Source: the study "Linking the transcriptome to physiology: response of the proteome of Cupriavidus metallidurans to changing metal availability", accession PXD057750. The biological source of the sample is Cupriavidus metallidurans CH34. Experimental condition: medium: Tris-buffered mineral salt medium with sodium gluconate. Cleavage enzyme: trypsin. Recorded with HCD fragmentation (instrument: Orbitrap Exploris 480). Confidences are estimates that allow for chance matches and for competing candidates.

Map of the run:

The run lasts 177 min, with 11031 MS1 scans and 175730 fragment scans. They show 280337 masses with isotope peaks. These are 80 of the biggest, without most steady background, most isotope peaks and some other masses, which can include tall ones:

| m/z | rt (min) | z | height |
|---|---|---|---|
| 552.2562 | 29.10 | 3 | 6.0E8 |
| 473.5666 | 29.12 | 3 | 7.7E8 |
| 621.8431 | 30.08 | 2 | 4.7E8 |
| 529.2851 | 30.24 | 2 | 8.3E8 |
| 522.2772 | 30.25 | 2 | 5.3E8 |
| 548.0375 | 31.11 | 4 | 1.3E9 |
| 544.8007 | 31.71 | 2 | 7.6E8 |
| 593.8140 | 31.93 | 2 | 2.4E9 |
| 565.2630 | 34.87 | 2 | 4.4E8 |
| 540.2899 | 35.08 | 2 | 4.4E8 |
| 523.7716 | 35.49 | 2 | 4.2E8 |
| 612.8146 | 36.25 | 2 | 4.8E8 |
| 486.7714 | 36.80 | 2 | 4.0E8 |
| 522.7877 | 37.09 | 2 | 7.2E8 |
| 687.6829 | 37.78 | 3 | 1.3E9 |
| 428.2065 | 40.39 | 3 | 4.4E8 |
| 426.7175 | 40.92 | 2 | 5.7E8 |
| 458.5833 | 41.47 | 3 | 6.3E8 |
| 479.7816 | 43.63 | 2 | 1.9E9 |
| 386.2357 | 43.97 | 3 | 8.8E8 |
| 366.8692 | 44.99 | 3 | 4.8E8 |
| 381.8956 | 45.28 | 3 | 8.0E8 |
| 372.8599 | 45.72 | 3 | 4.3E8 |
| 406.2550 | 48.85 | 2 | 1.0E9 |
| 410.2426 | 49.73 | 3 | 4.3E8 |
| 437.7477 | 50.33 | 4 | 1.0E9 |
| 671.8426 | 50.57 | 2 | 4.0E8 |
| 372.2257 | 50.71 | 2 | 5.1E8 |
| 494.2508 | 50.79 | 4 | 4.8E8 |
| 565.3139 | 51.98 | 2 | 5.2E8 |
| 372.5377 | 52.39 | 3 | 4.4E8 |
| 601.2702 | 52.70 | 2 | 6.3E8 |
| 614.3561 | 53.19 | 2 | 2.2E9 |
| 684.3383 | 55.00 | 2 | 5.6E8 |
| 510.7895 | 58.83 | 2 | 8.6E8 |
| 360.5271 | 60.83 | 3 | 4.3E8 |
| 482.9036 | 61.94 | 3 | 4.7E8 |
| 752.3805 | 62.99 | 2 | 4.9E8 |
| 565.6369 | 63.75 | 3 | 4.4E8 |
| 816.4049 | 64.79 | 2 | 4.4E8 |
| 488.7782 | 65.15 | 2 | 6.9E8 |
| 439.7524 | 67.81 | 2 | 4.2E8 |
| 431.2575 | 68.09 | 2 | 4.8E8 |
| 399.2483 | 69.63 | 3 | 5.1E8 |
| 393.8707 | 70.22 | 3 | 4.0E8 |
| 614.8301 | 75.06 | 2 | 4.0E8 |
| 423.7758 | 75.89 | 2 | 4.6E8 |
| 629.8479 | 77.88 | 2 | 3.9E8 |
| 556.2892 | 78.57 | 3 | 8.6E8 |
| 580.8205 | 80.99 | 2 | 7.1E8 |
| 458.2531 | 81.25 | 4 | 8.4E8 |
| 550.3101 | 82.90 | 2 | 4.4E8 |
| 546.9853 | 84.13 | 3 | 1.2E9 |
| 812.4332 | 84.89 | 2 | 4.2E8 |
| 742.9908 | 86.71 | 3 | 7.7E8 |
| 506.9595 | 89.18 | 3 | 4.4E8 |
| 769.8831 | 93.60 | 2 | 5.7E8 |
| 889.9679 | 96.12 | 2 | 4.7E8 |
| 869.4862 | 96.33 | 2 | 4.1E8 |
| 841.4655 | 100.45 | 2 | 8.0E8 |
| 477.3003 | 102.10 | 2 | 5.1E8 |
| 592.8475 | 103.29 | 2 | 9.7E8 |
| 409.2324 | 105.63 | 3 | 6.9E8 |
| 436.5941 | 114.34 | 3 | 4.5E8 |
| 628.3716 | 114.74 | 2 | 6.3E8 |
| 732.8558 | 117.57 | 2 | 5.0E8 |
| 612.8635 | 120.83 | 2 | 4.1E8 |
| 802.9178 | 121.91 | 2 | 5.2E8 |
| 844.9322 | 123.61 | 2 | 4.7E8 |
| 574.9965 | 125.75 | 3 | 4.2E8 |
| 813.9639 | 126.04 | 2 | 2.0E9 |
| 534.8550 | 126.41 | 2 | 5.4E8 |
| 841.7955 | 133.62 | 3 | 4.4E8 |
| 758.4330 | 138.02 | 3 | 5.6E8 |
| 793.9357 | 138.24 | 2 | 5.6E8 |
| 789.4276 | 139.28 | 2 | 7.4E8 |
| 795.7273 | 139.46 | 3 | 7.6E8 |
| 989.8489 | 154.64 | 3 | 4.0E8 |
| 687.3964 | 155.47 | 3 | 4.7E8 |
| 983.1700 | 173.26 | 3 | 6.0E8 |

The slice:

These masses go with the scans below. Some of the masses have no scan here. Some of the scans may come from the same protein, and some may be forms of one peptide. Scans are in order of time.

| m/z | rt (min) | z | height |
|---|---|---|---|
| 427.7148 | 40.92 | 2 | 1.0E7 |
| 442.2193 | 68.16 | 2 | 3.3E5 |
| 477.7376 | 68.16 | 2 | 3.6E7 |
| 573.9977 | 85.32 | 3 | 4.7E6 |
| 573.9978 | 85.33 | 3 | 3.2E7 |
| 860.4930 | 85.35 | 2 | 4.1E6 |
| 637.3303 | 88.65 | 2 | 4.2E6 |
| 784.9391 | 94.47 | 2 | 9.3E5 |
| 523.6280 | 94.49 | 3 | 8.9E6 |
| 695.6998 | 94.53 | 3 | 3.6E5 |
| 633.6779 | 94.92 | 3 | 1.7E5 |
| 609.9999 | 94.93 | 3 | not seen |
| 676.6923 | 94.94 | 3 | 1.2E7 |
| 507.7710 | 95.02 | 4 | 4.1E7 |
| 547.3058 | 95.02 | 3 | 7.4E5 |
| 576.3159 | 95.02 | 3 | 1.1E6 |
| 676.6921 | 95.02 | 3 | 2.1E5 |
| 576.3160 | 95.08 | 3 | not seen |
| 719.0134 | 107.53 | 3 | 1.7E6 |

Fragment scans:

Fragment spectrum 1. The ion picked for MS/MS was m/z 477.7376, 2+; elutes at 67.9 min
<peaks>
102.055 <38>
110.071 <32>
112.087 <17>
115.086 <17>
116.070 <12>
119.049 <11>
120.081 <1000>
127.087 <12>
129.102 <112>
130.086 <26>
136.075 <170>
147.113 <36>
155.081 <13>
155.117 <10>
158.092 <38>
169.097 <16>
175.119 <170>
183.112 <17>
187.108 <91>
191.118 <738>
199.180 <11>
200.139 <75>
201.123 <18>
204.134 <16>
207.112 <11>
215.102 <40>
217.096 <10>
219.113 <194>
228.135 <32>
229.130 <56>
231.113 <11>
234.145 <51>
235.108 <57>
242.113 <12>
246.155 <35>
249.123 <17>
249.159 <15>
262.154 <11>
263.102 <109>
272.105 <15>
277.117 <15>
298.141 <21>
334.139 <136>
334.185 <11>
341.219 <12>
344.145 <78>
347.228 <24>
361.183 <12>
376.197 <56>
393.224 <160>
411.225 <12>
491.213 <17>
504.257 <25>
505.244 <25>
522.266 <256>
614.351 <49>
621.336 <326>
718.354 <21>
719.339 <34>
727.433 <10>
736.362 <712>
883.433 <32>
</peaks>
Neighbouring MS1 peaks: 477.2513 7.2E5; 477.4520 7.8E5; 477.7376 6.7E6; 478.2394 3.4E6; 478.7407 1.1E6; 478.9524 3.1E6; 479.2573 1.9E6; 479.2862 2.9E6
Potential peptides:
1. AFDVEFAR (prob. 99%)
Peak assignments: immonium F (120.08), a2 (191.12), y6 (736.36), y5 (621.34), y4 (522.27), b2 (219.11), y1 (175.12), y3 (393.22), b3 (334.14), int(FD) (263.10), int(DV-CO) (187.11), int(DVE) (344.15), int(FD-CO) (235.11), y2-NH3 (229.13), y3-NH3 (376.20), int(DV) (215.10), y1-NH3 (158.09), immonium E (102.06), y2 (246.16), y6-NH3 (719.34), y7 (883.43), y4-NH3 (505.24), y4-H2O (504.26), y6-H2O (718.35), int(FDVE) (491.21), immonium R-NH3 (112.09), int(EF-CO) (249.12), int(EF) (277.12)

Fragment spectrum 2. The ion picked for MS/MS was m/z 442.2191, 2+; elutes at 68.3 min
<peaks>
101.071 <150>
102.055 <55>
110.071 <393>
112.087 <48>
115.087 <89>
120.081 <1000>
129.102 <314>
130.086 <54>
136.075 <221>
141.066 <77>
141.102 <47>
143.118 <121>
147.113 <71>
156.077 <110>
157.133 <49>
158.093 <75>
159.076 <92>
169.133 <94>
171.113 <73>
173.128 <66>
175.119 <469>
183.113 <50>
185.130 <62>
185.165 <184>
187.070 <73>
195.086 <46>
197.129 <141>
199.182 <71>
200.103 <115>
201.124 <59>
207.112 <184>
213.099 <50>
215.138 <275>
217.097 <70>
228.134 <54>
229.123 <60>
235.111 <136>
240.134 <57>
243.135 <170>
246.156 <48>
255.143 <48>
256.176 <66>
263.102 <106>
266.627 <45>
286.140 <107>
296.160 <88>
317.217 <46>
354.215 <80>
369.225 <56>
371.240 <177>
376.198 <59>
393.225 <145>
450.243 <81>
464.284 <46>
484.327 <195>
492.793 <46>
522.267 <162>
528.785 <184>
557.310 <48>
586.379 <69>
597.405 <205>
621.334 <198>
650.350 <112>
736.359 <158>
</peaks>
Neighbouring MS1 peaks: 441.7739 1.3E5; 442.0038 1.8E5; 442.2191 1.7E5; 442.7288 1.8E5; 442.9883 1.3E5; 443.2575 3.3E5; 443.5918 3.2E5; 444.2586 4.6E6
Against scan 1, the neutral mass is about 71.04 Da lighter. The two peak together, so the shorter may have broken off the longer in the ion source. The peaks in common include scan 1's y1, y2, y3, y4, y5 and y6. Moved by the same mass: that scan's b3 to 263.10 (b2 here).
Potential peptides:
1. FDVEFAR (prob. 99%)
Peak assignments: immonium F (120.08), y1 (175.12), y5 (621.33), y4 (522.27), y6 (736.36), y3 (393.23), b2 (263.10), y1-NH3 (158.09), y3-NH3 (376.20), immonium E (102.06), y2 (246.16), immonium R-NH3 (112.09)

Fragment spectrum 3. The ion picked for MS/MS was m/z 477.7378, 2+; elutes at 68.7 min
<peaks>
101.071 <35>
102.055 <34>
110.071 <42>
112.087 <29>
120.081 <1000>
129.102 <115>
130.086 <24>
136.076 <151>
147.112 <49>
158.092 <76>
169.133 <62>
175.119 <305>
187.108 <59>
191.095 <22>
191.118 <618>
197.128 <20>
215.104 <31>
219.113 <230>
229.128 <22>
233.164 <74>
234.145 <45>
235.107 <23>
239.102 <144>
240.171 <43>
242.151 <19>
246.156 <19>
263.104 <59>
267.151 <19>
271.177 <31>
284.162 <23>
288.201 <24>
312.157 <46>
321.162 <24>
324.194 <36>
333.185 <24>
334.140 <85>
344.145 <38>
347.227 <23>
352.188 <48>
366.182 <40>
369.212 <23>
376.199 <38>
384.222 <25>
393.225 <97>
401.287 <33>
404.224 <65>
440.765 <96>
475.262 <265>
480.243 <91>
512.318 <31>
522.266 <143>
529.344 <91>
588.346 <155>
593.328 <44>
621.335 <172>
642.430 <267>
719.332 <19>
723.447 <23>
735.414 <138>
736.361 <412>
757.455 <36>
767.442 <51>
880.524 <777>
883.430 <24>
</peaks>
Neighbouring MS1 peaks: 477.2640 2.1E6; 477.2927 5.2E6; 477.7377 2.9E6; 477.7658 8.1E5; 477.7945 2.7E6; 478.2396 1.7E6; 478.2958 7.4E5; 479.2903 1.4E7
Same precursor as scan 1. Recurring here: scan 1's b3, y1, y2, y3, y4, y5, y6 and y7.
Potential peptides:
1. AFDVEFAR (prob. 99%)
Peak assignments: immonium F (120.08), a2 (191.12), y6 (736.36), y1 (175.12), b2 (219.11), y5 (621.34), y4 (522.27), y3 (393.23), b3 (334.14), y1-NH3 (158.09), int(DV-CO) (187.11), int(FD) (263.10), y3-NH3 (376.20), int(DVE) (344.15), immonium E (102.06), int(DV) (215.10), immonium R-NH3 (112.09), y7 (883.43), int(FD-CO) (235.11), y2-NH3 (229.13), y6-NH3 (719.33), y2 (246.16)

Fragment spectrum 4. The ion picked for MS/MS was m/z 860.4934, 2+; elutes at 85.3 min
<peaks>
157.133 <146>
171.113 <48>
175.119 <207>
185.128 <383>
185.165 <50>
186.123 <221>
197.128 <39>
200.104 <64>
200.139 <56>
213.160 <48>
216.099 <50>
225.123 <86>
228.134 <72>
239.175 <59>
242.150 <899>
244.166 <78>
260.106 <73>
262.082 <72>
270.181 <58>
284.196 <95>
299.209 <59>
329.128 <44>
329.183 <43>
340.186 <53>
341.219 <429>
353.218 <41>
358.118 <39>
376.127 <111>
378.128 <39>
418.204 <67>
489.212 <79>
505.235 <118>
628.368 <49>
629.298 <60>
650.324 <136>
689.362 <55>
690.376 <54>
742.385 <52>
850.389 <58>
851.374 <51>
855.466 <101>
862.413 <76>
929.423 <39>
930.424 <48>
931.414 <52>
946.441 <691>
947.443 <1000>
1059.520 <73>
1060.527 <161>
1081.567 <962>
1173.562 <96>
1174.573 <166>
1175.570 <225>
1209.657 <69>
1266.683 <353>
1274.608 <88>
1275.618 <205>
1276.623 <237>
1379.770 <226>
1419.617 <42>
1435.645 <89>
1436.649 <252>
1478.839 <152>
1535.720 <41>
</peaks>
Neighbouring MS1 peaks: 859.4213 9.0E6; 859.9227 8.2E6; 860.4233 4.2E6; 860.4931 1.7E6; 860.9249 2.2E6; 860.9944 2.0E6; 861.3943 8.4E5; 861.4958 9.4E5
Potential peptides:
1. IQVLGKPEILYYQR (prob. 99%)
Peak assignments: y8 (1081.57), b2 (242.15), b3 (341.22), y10 (1266.68), y11 (1379.77), y1 (175.12), y12 (1478.84), y6 (855.47), b2-NH3 (225.12), y9 (1209.66), y4 (629.30), int(LGK) (299.21), int(VLG) (270.18), y11 2+ (690.38), int(PEI) (340.19), y5 (742.39)

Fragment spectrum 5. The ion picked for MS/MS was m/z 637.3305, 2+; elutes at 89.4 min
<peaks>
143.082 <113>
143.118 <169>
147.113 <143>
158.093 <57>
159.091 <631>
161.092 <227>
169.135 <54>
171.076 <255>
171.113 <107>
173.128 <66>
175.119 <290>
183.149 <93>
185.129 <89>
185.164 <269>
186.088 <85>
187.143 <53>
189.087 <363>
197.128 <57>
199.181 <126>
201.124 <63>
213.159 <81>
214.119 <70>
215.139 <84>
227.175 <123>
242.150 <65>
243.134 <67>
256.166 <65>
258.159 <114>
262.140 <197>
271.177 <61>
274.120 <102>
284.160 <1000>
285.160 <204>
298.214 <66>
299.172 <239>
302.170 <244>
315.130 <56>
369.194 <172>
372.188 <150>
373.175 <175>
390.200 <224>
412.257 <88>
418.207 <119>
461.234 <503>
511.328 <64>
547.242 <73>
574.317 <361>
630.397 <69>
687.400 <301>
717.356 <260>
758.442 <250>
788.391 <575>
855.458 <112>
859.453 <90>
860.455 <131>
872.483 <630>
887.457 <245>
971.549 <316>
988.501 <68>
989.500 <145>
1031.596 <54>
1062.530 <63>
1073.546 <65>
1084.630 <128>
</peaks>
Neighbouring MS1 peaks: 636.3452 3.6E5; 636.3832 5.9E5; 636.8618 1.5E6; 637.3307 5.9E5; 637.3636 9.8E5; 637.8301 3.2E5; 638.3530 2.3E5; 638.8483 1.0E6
Potential peptides:
1. LSWVAGLEGADR (prob. 99%)
Peak assignments: immonium W (159.09), y8 (788.39), y1 (175.12), y7 (717.36), y9 (887.46), b3-H2O (369.19), y4 (418.21), y5 (547.24), a2 (173.13), y10 (1073.55), int(AGL) (242.15), b2 (201.12), y1-NH3 (158.09)
Probably co-isolated: STLVNALLAQDK (2+, m/z 636.86): y1 (147.11), b2 (189.09), y2 (262.14), b3 (302.17), y3 (390.20), y4 (461.23), y5 (574.32), y6 (687.40), y7 (758.44), y8 (872.48), y9 (971.55)

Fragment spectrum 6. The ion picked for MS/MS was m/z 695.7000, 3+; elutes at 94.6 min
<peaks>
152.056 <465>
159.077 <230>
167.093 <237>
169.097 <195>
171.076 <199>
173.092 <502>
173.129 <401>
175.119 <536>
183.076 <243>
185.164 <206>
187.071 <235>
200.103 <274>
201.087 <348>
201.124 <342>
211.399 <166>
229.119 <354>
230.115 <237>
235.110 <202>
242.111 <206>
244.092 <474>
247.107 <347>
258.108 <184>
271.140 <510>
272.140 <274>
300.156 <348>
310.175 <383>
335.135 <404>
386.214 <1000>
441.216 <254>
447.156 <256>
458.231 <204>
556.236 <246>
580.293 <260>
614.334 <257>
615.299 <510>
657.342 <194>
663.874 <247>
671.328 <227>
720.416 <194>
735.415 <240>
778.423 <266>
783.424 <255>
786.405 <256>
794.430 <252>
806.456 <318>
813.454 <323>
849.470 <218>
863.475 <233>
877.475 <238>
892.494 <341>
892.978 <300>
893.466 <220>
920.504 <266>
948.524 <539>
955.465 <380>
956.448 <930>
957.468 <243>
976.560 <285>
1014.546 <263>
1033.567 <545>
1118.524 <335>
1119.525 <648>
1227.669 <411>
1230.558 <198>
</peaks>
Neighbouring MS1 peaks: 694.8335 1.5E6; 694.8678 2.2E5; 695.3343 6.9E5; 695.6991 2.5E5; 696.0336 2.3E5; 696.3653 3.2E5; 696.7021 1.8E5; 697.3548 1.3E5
Potential peptides:
1. EATSAADLVGHLNLIH(+57.02)PNR (prob. 75%)
Peak assignments: y3 (386.21), y1 (175.12), a2 (173.09), y10 (1227.67), b2 (201.09), int(ADL) (300.16), y16 2+ (892.49), y14 2+ (813.45), y6 (806.46), y2-NH3 (272.14), y7 (920.50), y4 (580.29), y10 2+ (614.33), y11 2+ (663.87), b2-H2O (183.08), int(SAA) (230.12), y12 2+ (720.42), int(AAD) (258.11)

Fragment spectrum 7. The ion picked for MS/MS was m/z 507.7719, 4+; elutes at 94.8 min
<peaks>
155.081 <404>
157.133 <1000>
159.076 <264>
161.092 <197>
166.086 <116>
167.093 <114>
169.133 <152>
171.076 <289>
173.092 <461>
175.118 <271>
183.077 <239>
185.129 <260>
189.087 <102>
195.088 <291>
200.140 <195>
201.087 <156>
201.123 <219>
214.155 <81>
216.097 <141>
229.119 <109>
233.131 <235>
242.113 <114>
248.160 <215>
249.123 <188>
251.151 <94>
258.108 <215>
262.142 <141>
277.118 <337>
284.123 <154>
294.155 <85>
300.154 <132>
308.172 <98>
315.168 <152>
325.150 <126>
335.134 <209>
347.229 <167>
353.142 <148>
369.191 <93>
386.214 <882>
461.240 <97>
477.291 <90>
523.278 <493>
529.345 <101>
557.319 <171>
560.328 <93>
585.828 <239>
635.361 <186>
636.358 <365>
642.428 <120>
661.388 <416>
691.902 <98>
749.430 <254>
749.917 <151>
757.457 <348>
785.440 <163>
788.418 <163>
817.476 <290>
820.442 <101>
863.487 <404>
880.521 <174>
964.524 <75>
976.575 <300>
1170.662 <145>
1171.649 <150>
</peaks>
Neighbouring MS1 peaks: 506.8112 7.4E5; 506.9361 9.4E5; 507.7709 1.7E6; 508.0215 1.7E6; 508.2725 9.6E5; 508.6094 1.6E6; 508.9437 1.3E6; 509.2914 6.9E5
Potential peptides:
1. EATSAADLVGHLNLIHPNR (prob. 99%)
Peak assignments: y3 (386.21), y4 (523.28), a2 (173.09), y7 (863.49), y5 (636.36), y8 (976.58), y1 (175.12), y6 (749.43), b2-H2O (183.08), y10 2+ (585.83), int(AAD) (258.11), y11 2+ (635.36), y9 2+ (557.32), b2 (201.09), b3-H2O (284.12), y10 (1170.66), y4 2+ (262.14), int(ADL) (300.15), y15 2+ (820.44), y12 2+ (691.90), int(GHL) (308.17), y3-NH3 (369.19), int(VGH) (294.16)
Probably co-isolated: AIFEVM(+15.99)GVTNVVTK (3+, m/z 508.61): b2 (185.13), y2 (248.16), y3 (347.23), b4 (461.24), y6 (661.39), y8 (817.48)

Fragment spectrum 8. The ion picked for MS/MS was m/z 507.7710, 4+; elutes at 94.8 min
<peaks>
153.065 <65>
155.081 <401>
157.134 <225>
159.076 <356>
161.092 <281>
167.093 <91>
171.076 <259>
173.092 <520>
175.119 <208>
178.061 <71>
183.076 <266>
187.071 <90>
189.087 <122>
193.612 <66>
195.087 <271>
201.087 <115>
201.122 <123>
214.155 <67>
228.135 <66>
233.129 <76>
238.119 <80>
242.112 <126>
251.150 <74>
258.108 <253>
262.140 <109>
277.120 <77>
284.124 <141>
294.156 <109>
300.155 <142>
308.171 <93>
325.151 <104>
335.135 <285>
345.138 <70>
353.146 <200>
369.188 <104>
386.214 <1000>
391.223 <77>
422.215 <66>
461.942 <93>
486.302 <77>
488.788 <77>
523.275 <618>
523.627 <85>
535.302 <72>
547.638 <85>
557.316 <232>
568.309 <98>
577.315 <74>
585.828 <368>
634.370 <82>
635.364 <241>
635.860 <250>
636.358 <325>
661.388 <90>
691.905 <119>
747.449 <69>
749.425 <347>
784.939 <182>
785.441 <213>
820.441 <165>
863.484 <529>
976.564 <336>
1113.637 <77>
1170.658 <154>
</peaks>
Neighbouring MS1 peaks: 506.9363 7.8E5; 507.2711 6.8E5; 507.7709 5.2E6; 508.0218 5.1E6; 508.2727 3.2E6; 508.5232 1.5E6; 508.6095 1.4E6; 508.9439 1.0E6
The same precursor as scan 7 and at about the same time. Shared peaks include that scan's y5, y7, y8, y9 2+, y10, y10 2+, y11 2+ and y12 2+.
Potential peptides:
1. EATSAADLVGHLNLIHPNR (prob. 99%)
Peak assignments: y3 (386.21), y4 (523.28), y7 (863.48), a2 (173.09), y10 2+ (585.83), int(SA) (159.08), y13 2+ (749.43), y8 (976.56), y5 (636.36), int(TS-CO) (161.09), int(GH) (195.09), b2-H2O (183.08), int(TS-H2O) (171.08), int(AAD) (258.11), y11 2+ isotope (635.86), y11 2+ (635.36), y9 2+ (557.32), y14 2+ isotope (785.44), y1 (175.12), y14 2+ (784.94), y10 (1170.66), int(ADL) (300.16), b3-H2O (284.12), int(TS) (189.09), y12 2+ (691.91), b2 (201.09), int(VGH) (294.16), y4 2+ (262.14), y3-NH3 (369.19), int(GHL) (308.17), int(GH-CO) (167.09), int(AD) (187.07), y14 3+ (523.63), y8 2+ (488.79), y9 (1113.64), y10-NH3 2+ (577.32), int(HL) (251.15), int(SAAD) (345.14), y3 2+ (193.61), int(GHLN) (422.22), int(LN) (228.14)

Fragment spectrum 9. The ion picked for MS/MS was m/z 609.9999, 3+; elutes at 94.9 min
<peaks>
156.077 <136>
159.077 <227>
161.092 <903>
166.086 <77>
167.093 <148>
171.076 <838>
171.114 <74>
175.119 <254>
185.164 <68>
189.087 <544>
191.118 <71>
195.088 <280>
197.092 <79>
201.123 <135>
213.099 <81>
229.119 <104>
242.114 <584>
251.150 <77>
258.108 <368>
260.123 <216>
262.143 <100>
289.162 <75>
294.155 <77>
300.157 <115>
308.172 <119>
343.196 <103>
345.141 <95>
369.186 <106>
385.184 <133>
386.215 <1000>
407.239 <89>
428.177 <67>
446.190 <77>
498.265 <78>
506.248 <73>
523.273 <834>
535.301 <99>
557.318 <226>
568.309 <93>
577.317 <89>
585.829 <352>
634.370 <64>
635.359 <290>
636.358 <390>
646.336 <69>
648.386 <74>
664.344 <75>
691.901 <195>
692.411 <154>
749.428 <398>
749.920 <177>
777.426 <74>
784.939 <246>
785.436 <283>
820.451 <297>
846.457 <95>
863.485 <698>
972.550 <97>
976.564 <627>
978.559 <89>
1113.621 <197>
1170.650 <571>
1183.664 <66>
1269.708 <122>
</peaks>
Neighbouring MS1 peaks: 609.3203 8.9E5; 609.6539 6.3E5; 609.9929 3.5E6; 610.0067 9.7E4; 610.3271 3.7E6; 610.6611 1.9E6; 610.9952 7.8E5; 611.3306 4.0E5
Against scan 8, this peptide measures about 200.08 Da lighter. The peaks in common include scan 8's y8, y9, y9 2+, y10, y10 2+, y11 2+, y12 2+ and y14 2+.
Potential peptides:
1. TSAADLVGHLNLIHPNR (prob. 99%)
Peak assignments: y3 (386.22), a2 (161.09), b2-H2O (171.08), y4 (523.27), y7 (863.49), y8 (976.56), b3-H2O (242.11), y10 (1170.65), b2 (189.09), y6 (749.43), y5 (636.36), int(AAD) (258.11), y10 2+ (585.83), y15 2+ (820.45), y11 2+ (635.36), y14 2+ isotope (785.44), int(GH) (195.09), y1 (175.12), y14 2+ (784.94), int(SA) (159.08), y9 2+ (557.32), b3 (260.12), y9 (1113.62), y12 2+ (691.90), int(GH-CO) (167.09), int(DL-CO) (201.12), y11 (1269.71), int(GHL) (308.17), int(ADL) (300.16), y3-NH3 (369.19), int(DL) (229.12), y4 2+ (262.14), int(SAAD) (345.14), y7-NH3 (846.46), y10-NH3 2+ (577.32), int(LVGH) (407.24), b5 (446.19), int(HL) (251.15), int(VGH) (294.16), y2 (289.16), y4-NH3 (506.25), b5-H2O (428.18)

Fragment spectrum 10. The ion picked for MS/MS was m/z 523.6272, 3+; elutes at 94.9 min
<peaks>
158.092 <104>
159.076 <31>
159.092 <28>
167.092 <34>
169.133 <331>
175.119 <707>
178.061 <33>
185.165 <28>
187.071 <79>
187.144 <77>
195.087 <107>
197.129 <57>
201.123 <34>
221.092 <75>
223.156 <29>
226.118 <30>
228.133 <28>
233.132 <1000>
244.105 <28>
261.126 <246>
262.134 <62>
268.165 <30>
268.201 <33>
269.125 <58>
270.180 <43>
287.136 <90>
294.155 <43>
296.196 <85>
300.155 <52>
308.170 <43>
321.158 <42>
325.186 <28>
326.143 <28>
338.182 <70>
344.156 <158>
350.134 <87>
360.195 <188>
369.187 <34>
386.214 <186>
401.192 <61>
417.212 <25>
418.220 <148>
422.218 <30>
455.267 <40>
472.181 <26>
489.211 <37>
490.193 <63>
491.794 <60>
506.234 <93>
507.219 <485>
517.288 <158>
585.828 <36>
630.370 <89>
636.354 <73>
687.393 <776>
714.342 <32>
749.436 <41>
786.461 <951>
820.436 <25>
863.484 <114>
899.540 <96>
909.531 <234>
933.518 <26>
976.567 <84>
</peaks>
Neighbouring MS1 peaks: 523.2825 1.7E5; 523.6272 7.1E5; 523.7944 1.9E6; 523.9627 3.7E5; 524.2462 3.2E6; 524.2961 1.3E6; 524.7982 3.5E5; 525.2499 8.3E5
Compared with scan 9, this peptide measures about 259.12 Da lighter. Recurring here: that scan's y1, y3, y5, y6, y7, y8 and y10 2+. Shifted by that mass: that scan's b5 to 187.07 (b2 here).
Potential peptides:
1. ADLVGHLNLIHPNR (prob. 99%)
Peak assignments: y1 (175.12), y3 (386.21), y7 (863.48), y1-NH3 (158.09), y8 (976.57), b2 (187.07), y5 (636.35), b3 (300.16), y6 (749.44), y10 2+ (585.83), y3-NH3 (369.19), a2 (159.08), b9 (933.52), b8 (820.44)

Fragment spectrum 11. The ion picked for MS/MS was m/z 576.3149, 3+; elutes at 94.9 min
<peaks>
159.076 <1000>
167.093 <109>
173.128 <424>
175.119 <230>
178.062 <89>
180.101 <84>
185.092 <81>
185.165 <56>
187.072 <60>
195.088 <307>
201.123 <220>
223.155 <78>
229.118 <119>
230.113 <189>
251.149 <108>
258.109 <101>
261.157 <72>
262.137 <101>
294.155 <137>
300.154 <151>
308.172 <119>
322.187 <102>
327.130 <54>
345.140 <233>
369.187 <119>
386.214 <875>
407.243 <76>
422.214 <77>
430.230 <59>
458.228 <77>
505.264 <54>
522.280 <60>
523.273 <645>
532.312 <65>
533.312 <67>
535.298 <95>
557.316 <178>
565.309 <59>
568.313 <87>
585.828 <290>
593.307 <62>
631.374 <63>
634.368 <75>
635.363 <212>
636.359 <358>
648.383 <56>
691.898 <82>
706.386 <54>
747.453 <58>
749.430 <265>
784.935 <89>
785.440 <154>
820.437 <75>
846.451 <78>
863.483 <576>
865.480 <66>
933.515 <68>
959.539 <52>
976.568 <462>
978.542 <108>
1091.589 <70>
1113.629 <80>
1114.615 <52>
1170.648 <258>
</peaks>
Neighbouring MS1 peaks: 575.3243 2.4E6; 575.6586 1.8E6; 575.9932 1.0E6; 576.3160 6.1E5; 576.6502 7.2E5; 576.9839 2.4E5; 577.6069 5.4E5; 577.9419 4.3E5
Compared with scan 9, the neutral mass is about 101.06 Da lighter. Recurring here: scan 9's y8, y9, y9 2+, y10, y10 2+, y11 2+, y12 2+ and y14 2+. Shifted by that mass: that scan's b5 to 345.14 (b4 here).
Potential peptides:
1. SAADLVGHLNLIHPNR (prob. 99%)
Peak assignments: b2 (159.08), y3 (386.21), y4 (523.27), y7 (863.48), y8 (976.57), y5 (636.36), int(GH) (195.09), y10 2+ (585.83), y10 (1170.65), b4 (345.14), y1 (175.12), int(DL-CO) (201.12), y11 2+ (635.36), b3 (230.11), y9 2+ (557.32), y14 2+ isotope (785.44), int(ADL) (300.15), int(VGH) (294.16), int(DL) (229.12), int(GHL) (308.17), y3-NH3 (369.19), int(GH-CO) (167.09), int(HL) (251.15), y4 2+ (262.14), int(AAD) (258.11), y14 2+ (784.94), y12 2+ (691.90), y9 (1113.63), b9-H2O (846.45), int(HL-CO) (223.16), b5 (458.23), int(GHLN) (422.21), int(LVGH) (407.24), b11 (1091.59), int(AD) (187.07), a5 (430.23), y4-H2O (505.26), b4-H2O (327.13), y8-NH3 (959.54)

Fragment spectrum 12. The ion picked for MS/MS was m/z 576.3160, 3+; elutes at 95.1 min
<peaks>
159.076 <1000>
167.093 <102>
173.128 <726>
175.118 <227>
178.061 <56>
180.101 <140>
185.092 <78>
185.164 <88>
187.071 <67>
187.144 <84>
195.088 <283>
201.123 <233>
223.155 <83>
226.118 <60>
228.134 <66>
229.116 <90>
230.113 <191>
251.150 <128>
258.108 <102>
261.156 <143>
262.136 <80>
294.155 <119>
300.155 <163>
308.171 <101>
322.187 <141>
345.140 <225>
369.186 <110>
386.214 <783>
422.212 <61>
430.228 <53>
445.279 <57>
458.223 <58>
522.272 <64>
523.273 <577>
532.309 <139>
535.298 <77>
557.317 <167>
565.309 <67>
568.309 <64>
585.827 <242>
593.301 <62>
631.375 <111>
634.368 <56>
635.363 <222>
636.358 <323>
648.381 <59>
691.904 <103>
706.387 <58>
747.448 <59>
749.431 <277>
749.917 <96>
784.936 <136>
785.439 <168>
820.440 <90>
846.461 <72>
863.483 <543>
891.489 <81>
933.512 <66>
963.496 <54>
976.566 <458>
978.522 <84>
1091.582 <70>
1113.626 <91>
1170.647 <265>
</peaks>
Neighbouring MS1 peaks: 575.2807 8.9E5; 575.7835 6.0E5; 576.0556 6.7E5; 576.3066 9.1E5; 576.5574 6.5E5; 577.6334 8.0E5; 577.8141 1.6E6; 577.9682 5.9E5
The same precursor as scan 11 and at about the same time. Shared peaks include scan 11's y8, y9, y9 2+, y10, y10 2+, y11 2+, y12 2+ and y14 2+.
Potential peptides:
1. SAADLVGHLNLIHPNR (prob. 99%)
Peak assignments: b2 (159.08), y3 (386.21), y4 (523.27), y7 (863.48), y8 (976.57), y5 (636.36), int(GH) (195.09), y10 (1170.65), y10 2+ (585.83), int(DL-CO) (201.12), y1 (175.12), b4 (345.14), y11 2+ (635.36), b3 (230.11), y14 2+ isotope (785.44), y9 2+ (557.32), int(ADL) (300.16), y14 2+ (784.94), int(HL) (251.15), int(VGH) (294.16), y3-NH3 (369.19), y12 2+ (691.90), int(AAD) (258.11), int(GH-CO) (167.09), int(GHL) (308.17), y9 (1113.63), int(DL) (229.12), int(HL-CO) (223.16), y4 2+ (262.14), b11 (1091.58), int(AD) (187.07), int(LN) (228.13), int(GHLN) (422.21), b5 (458.22), a5 (430.23)

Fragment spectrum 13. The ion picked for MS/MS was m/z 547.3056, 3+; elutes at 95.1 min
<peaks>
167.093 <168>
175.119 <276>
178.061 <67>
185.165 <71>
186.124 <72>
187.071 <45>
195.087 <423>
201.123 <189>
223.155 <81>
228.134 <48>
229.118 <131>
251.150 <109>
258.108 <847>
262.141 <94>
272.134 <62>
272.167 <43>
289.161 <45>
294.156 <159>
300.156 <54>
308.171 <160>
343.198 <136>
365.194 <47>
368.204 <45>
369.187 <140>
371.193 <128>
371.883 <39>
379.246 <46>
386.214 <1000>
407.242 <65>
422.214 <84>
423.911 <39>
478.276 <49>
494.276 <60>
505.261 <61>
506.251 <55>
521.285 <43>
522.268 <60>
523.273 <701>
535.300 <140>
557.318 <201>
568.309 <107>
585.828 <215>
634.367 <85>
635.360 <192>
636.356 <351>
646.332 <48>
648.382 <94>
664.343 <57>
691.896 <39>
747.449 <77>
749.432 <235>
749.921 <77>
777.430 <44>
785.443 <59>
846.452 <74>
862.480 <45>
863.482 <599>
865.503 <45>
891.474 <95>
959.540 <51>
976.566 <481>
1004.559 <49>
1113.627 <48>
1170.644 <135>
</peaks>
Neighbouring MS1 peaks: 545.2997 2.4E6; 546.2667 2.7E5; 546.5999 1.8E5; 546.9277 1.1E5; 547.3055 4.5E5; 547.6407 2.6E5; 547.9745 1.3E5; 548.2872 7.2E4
Compared with scan 10, this peptide measures about 71.04 Da heavier. Recurring here: that scan's y1, y3, y5, y7, y8 and y10 2+. Shifted by that mass: scan 10's b2 to 258.11 (b3 here), b3 to 371.19 (b4 here), b8 to 891.47 (b9 here), b9 to 1004.56 (b10 here).
Potential peptides:
1. AADLVGHLNLIHPNR (prob. 99%)
Peak assignments: y3 (386.21), b3 (258.11), y4 (523.27), y7 (863.48), y8 (976.57), int(GH) (195.09), y5 (636.36), y1 (175.12), a8 (749.43), y10 2+ (585.83), y9 2+ (557.32), y11 2+ (635.36), int(DL-CO) (201.12), int(GH-CO) (167.09), int(GHL) (308.17), int(VGH) (294.16), y3-NH3 (369.19), a4 (343.20), y10 (1170.64), int(DL) (229.12), b4 (371.19), int(HL) (251.15), b9 (891.47), y4 2+ (262.14), int(GHLN) (422.21), int(HL-CO) (223.16), y7-NH3 (846.45), int(LVGH) (407.24), y2-NH3 (272.13), y4-H2O (505.26), b7 (664.34), y4-NH3 (506.25), int(ADL) (300.16), y8-NH3 (959.54), int(HLNL) (478.28), b10 (1004.56), int(LN) (228.13), y9 (1113.63), b7-H2O (646.33), int(HLN) (365.19), y2 (289.16), y3-H2O (368.20), int(AD) (187.07), b8 (777.43), y12 2+ (691.90)

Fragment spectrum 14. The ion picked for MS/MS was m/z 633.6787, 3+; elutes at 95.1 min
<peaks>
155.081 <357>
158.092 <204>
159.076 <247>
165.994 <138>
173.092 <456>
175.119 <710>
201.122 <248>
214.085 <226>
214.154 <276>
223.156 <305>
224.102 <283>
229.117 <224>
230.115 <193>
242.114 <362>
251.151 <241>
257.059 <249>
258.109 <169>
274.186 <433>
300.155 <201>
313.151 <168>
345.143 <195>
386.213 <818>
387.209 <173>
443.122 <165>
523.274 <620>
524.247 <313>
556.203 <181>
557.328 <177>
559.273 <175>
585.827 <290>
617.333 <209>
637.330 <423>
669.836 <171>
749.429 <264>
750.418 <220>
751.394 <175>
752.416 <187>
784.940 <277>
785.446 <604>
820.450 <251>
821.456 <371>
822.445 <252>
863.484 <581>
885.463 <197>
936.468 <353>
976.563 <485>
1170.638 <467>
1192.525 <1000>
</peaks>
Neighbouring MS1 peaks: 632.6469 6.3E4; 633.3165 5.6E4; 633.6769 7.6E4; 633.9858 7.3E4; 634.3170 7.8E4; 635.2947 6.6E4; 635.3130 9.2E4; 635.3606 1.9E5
Compared with scan 9, this peptide measures about 71.04 Da heavier. The peaks in common include scan 9's y6, y7, y8, y9 2+, y10, y10 2+, y14 2+ and y15 2+.
Potential peptides:
1. ATSAADLVGHLNLIHPNR (prob. 99%)
Peak assignments: y3 (386.21), y1 (175.12), y4 (523.27), y7 (863.48), y8 (976.56), y10 (1170.64), b2 (173.09), b3-H2O (242.11), b2-H2O (155.08), int(HL-CO) (223.16), y10 2+ (585.83), y14 2+ (784.94), y6 (749.43), y15 2+ (820.45), int(DL-CO) (201.12), int(SA) (159.08), int(HL) (251.15), int(DL) (229.12), y1-NH3 (158.09), int(ADL) (300.16), int(SAAD) (345.14), int(SAA) (230.12), y9 2+ (557.33), int(AAD) (258.11), b4-H2O (313.15)

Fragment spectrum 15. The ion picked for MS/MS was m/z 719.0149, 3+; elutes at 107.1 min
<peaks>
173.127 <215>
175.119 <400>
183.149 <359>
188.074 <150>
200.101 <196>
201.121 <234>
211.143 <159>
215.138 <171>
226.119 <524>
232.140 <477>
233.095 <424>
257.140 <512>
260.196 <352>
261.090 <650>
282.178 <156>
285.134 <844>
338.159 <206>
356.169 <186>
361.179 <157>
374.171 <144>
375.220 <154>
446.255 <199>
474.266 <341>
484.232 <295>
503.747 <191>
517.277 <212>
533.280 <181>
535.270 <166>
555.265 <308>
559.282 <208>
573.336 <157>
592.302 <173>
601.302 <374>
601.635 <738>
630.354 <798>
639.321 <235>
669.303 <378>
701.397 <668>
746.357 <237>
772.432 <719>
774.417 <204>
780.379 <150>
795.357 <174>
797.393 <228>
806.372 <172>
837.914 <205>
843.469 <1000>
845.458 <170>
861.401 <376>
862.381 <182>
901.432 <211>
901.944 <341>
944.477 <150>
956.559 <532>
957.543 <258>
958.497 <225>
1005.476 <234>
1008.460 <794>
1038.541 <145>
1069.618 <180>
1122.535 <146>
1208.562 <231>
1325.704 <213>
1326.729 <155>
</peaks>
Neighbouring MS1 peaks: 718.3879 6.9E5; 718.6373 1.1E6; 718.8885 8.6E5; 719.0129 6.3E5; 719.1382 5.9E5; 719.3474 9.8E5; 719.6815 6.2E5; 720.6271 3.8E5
Potential peptides:
1. MELTGVTSQSIFDDNAADIK (prob. 90%)
Peak assignments: y9 (1008.46), b2 (261.09), a2 (233.10), y8 (861.40), y2 (260.20), y7 (746.36), y11 (1208.56), y4 (446.26), b3-H2O (356.17), y3 (375.22), b3 (374.17)

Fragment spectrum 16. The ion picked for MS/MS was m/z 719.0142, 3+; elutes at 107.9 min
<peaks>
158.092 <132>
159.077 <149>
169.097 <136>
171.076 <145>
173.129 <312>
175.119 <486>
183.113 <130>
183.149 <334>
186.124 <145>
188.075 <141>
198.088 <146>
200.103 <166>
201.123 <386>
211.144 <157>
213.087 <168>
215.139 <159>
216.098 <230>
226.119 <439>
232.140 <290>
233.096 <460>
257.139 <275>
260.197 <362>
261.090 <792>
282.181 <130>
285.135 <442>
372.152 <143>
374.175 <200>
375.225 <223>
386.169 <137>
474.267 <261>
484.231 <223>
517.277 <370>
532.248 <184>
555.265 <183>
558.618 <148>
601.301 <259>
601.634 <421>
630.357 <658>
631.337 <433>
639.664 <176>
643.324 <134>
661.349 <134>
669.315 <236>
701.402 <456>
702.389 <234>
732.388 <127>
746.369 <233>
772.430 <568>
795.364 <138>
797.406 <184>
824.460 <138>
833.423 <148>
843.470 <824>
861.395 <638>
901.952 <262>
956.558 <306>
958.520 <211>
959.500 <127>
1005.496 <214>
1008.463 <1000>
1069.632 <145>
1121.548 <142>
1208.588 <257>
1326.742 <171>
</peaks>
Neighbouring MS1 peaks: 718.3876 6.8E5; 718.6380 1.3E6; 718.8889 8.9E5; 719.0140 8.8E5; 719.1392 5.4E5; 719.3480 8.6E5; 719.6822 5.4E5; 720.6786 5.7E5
Same precursor as scan 15. The peaks in common include scan 15's b2, b3, y2, y3, y7, y8, y9 and y11.
Potential peptides:
1. MELTGVTSQSIFDDNAADIK (prob. 99%)
Peak assignments: y9 (1008.46), b2 (261.09), y8 (861.40), a2 (233.10), y6 (631.34), y2 (260.20), y11 (1208.59), y7 (746.37), y3 (375.23), b3 (374.18), b5 (532.25), int(DNAA) (372.15), y10 (1121.55)

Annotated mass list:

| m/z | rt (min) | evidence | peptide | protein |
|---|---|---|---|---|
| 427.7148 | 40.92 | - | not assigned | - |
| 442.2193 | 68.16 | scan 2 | FDVEFAR | hprK |
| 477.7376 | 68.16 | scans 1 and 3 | AFDVEFAR | hprK |
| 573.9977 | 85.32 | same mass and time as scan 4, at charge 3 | IQVLGKPEILYYQR | hprK |
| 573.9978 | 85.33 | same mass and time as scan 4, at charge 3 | IQVLGKPEILYYQR | hprK |
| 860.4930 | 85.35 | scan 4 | IQVLGKPEILYYQR | hprK |
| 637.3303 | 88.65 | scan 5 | LSWVAGLEGADR | hprK |
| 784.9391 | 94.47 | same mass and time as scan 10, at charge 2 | ADLVGHLNLIHPNR | hprK |
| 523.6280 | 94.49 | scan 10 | ADLVGHLNLIHPNR | hprK |
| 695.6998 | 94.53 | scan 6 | EATSAADLVGHLNLIH(+57.02)PNR (uncertain) | hprK, if the peptide is right |
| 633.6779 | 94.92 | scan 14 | ATSAADLVGHLNLIHPNR | hprK |
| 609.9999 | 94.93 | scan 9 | TSAADLVGHLNLIHPNR | hprK |
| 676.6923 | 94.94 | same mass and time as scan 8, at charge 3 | EATSAADLVGHLNLIHPNR | hprK |
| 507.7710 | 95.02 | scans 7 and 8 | EATSAADLVGHLNLIHPNR | hprK |
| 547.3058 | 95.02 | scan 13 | AADLVGHLNLIHPNR | hprK |
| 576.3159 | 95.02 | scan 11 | SAADLVGHLNLIHPNR | hprK |
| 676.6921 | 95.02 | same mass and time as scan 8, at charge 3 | EATSAADLVGHLNLIHPNR | hprK |
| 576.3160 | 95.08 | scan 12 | SAADLVGHLNLIHPNR | hprK |
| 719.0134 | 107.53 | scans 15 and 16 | MELTGVTSQSIFDDNAADIK | hprK |

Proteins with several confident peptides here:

- Scans 1, 2, 3, 4, 5, 7, 8, 9, 10, 11, 12, 13, 14, 15 and 16: 11 peptides of HPr kinase/phosphorylase (hprK, Q1LRP1). These scans cover residues 1-73 of its 323 residues. Scan 6 may belong here too.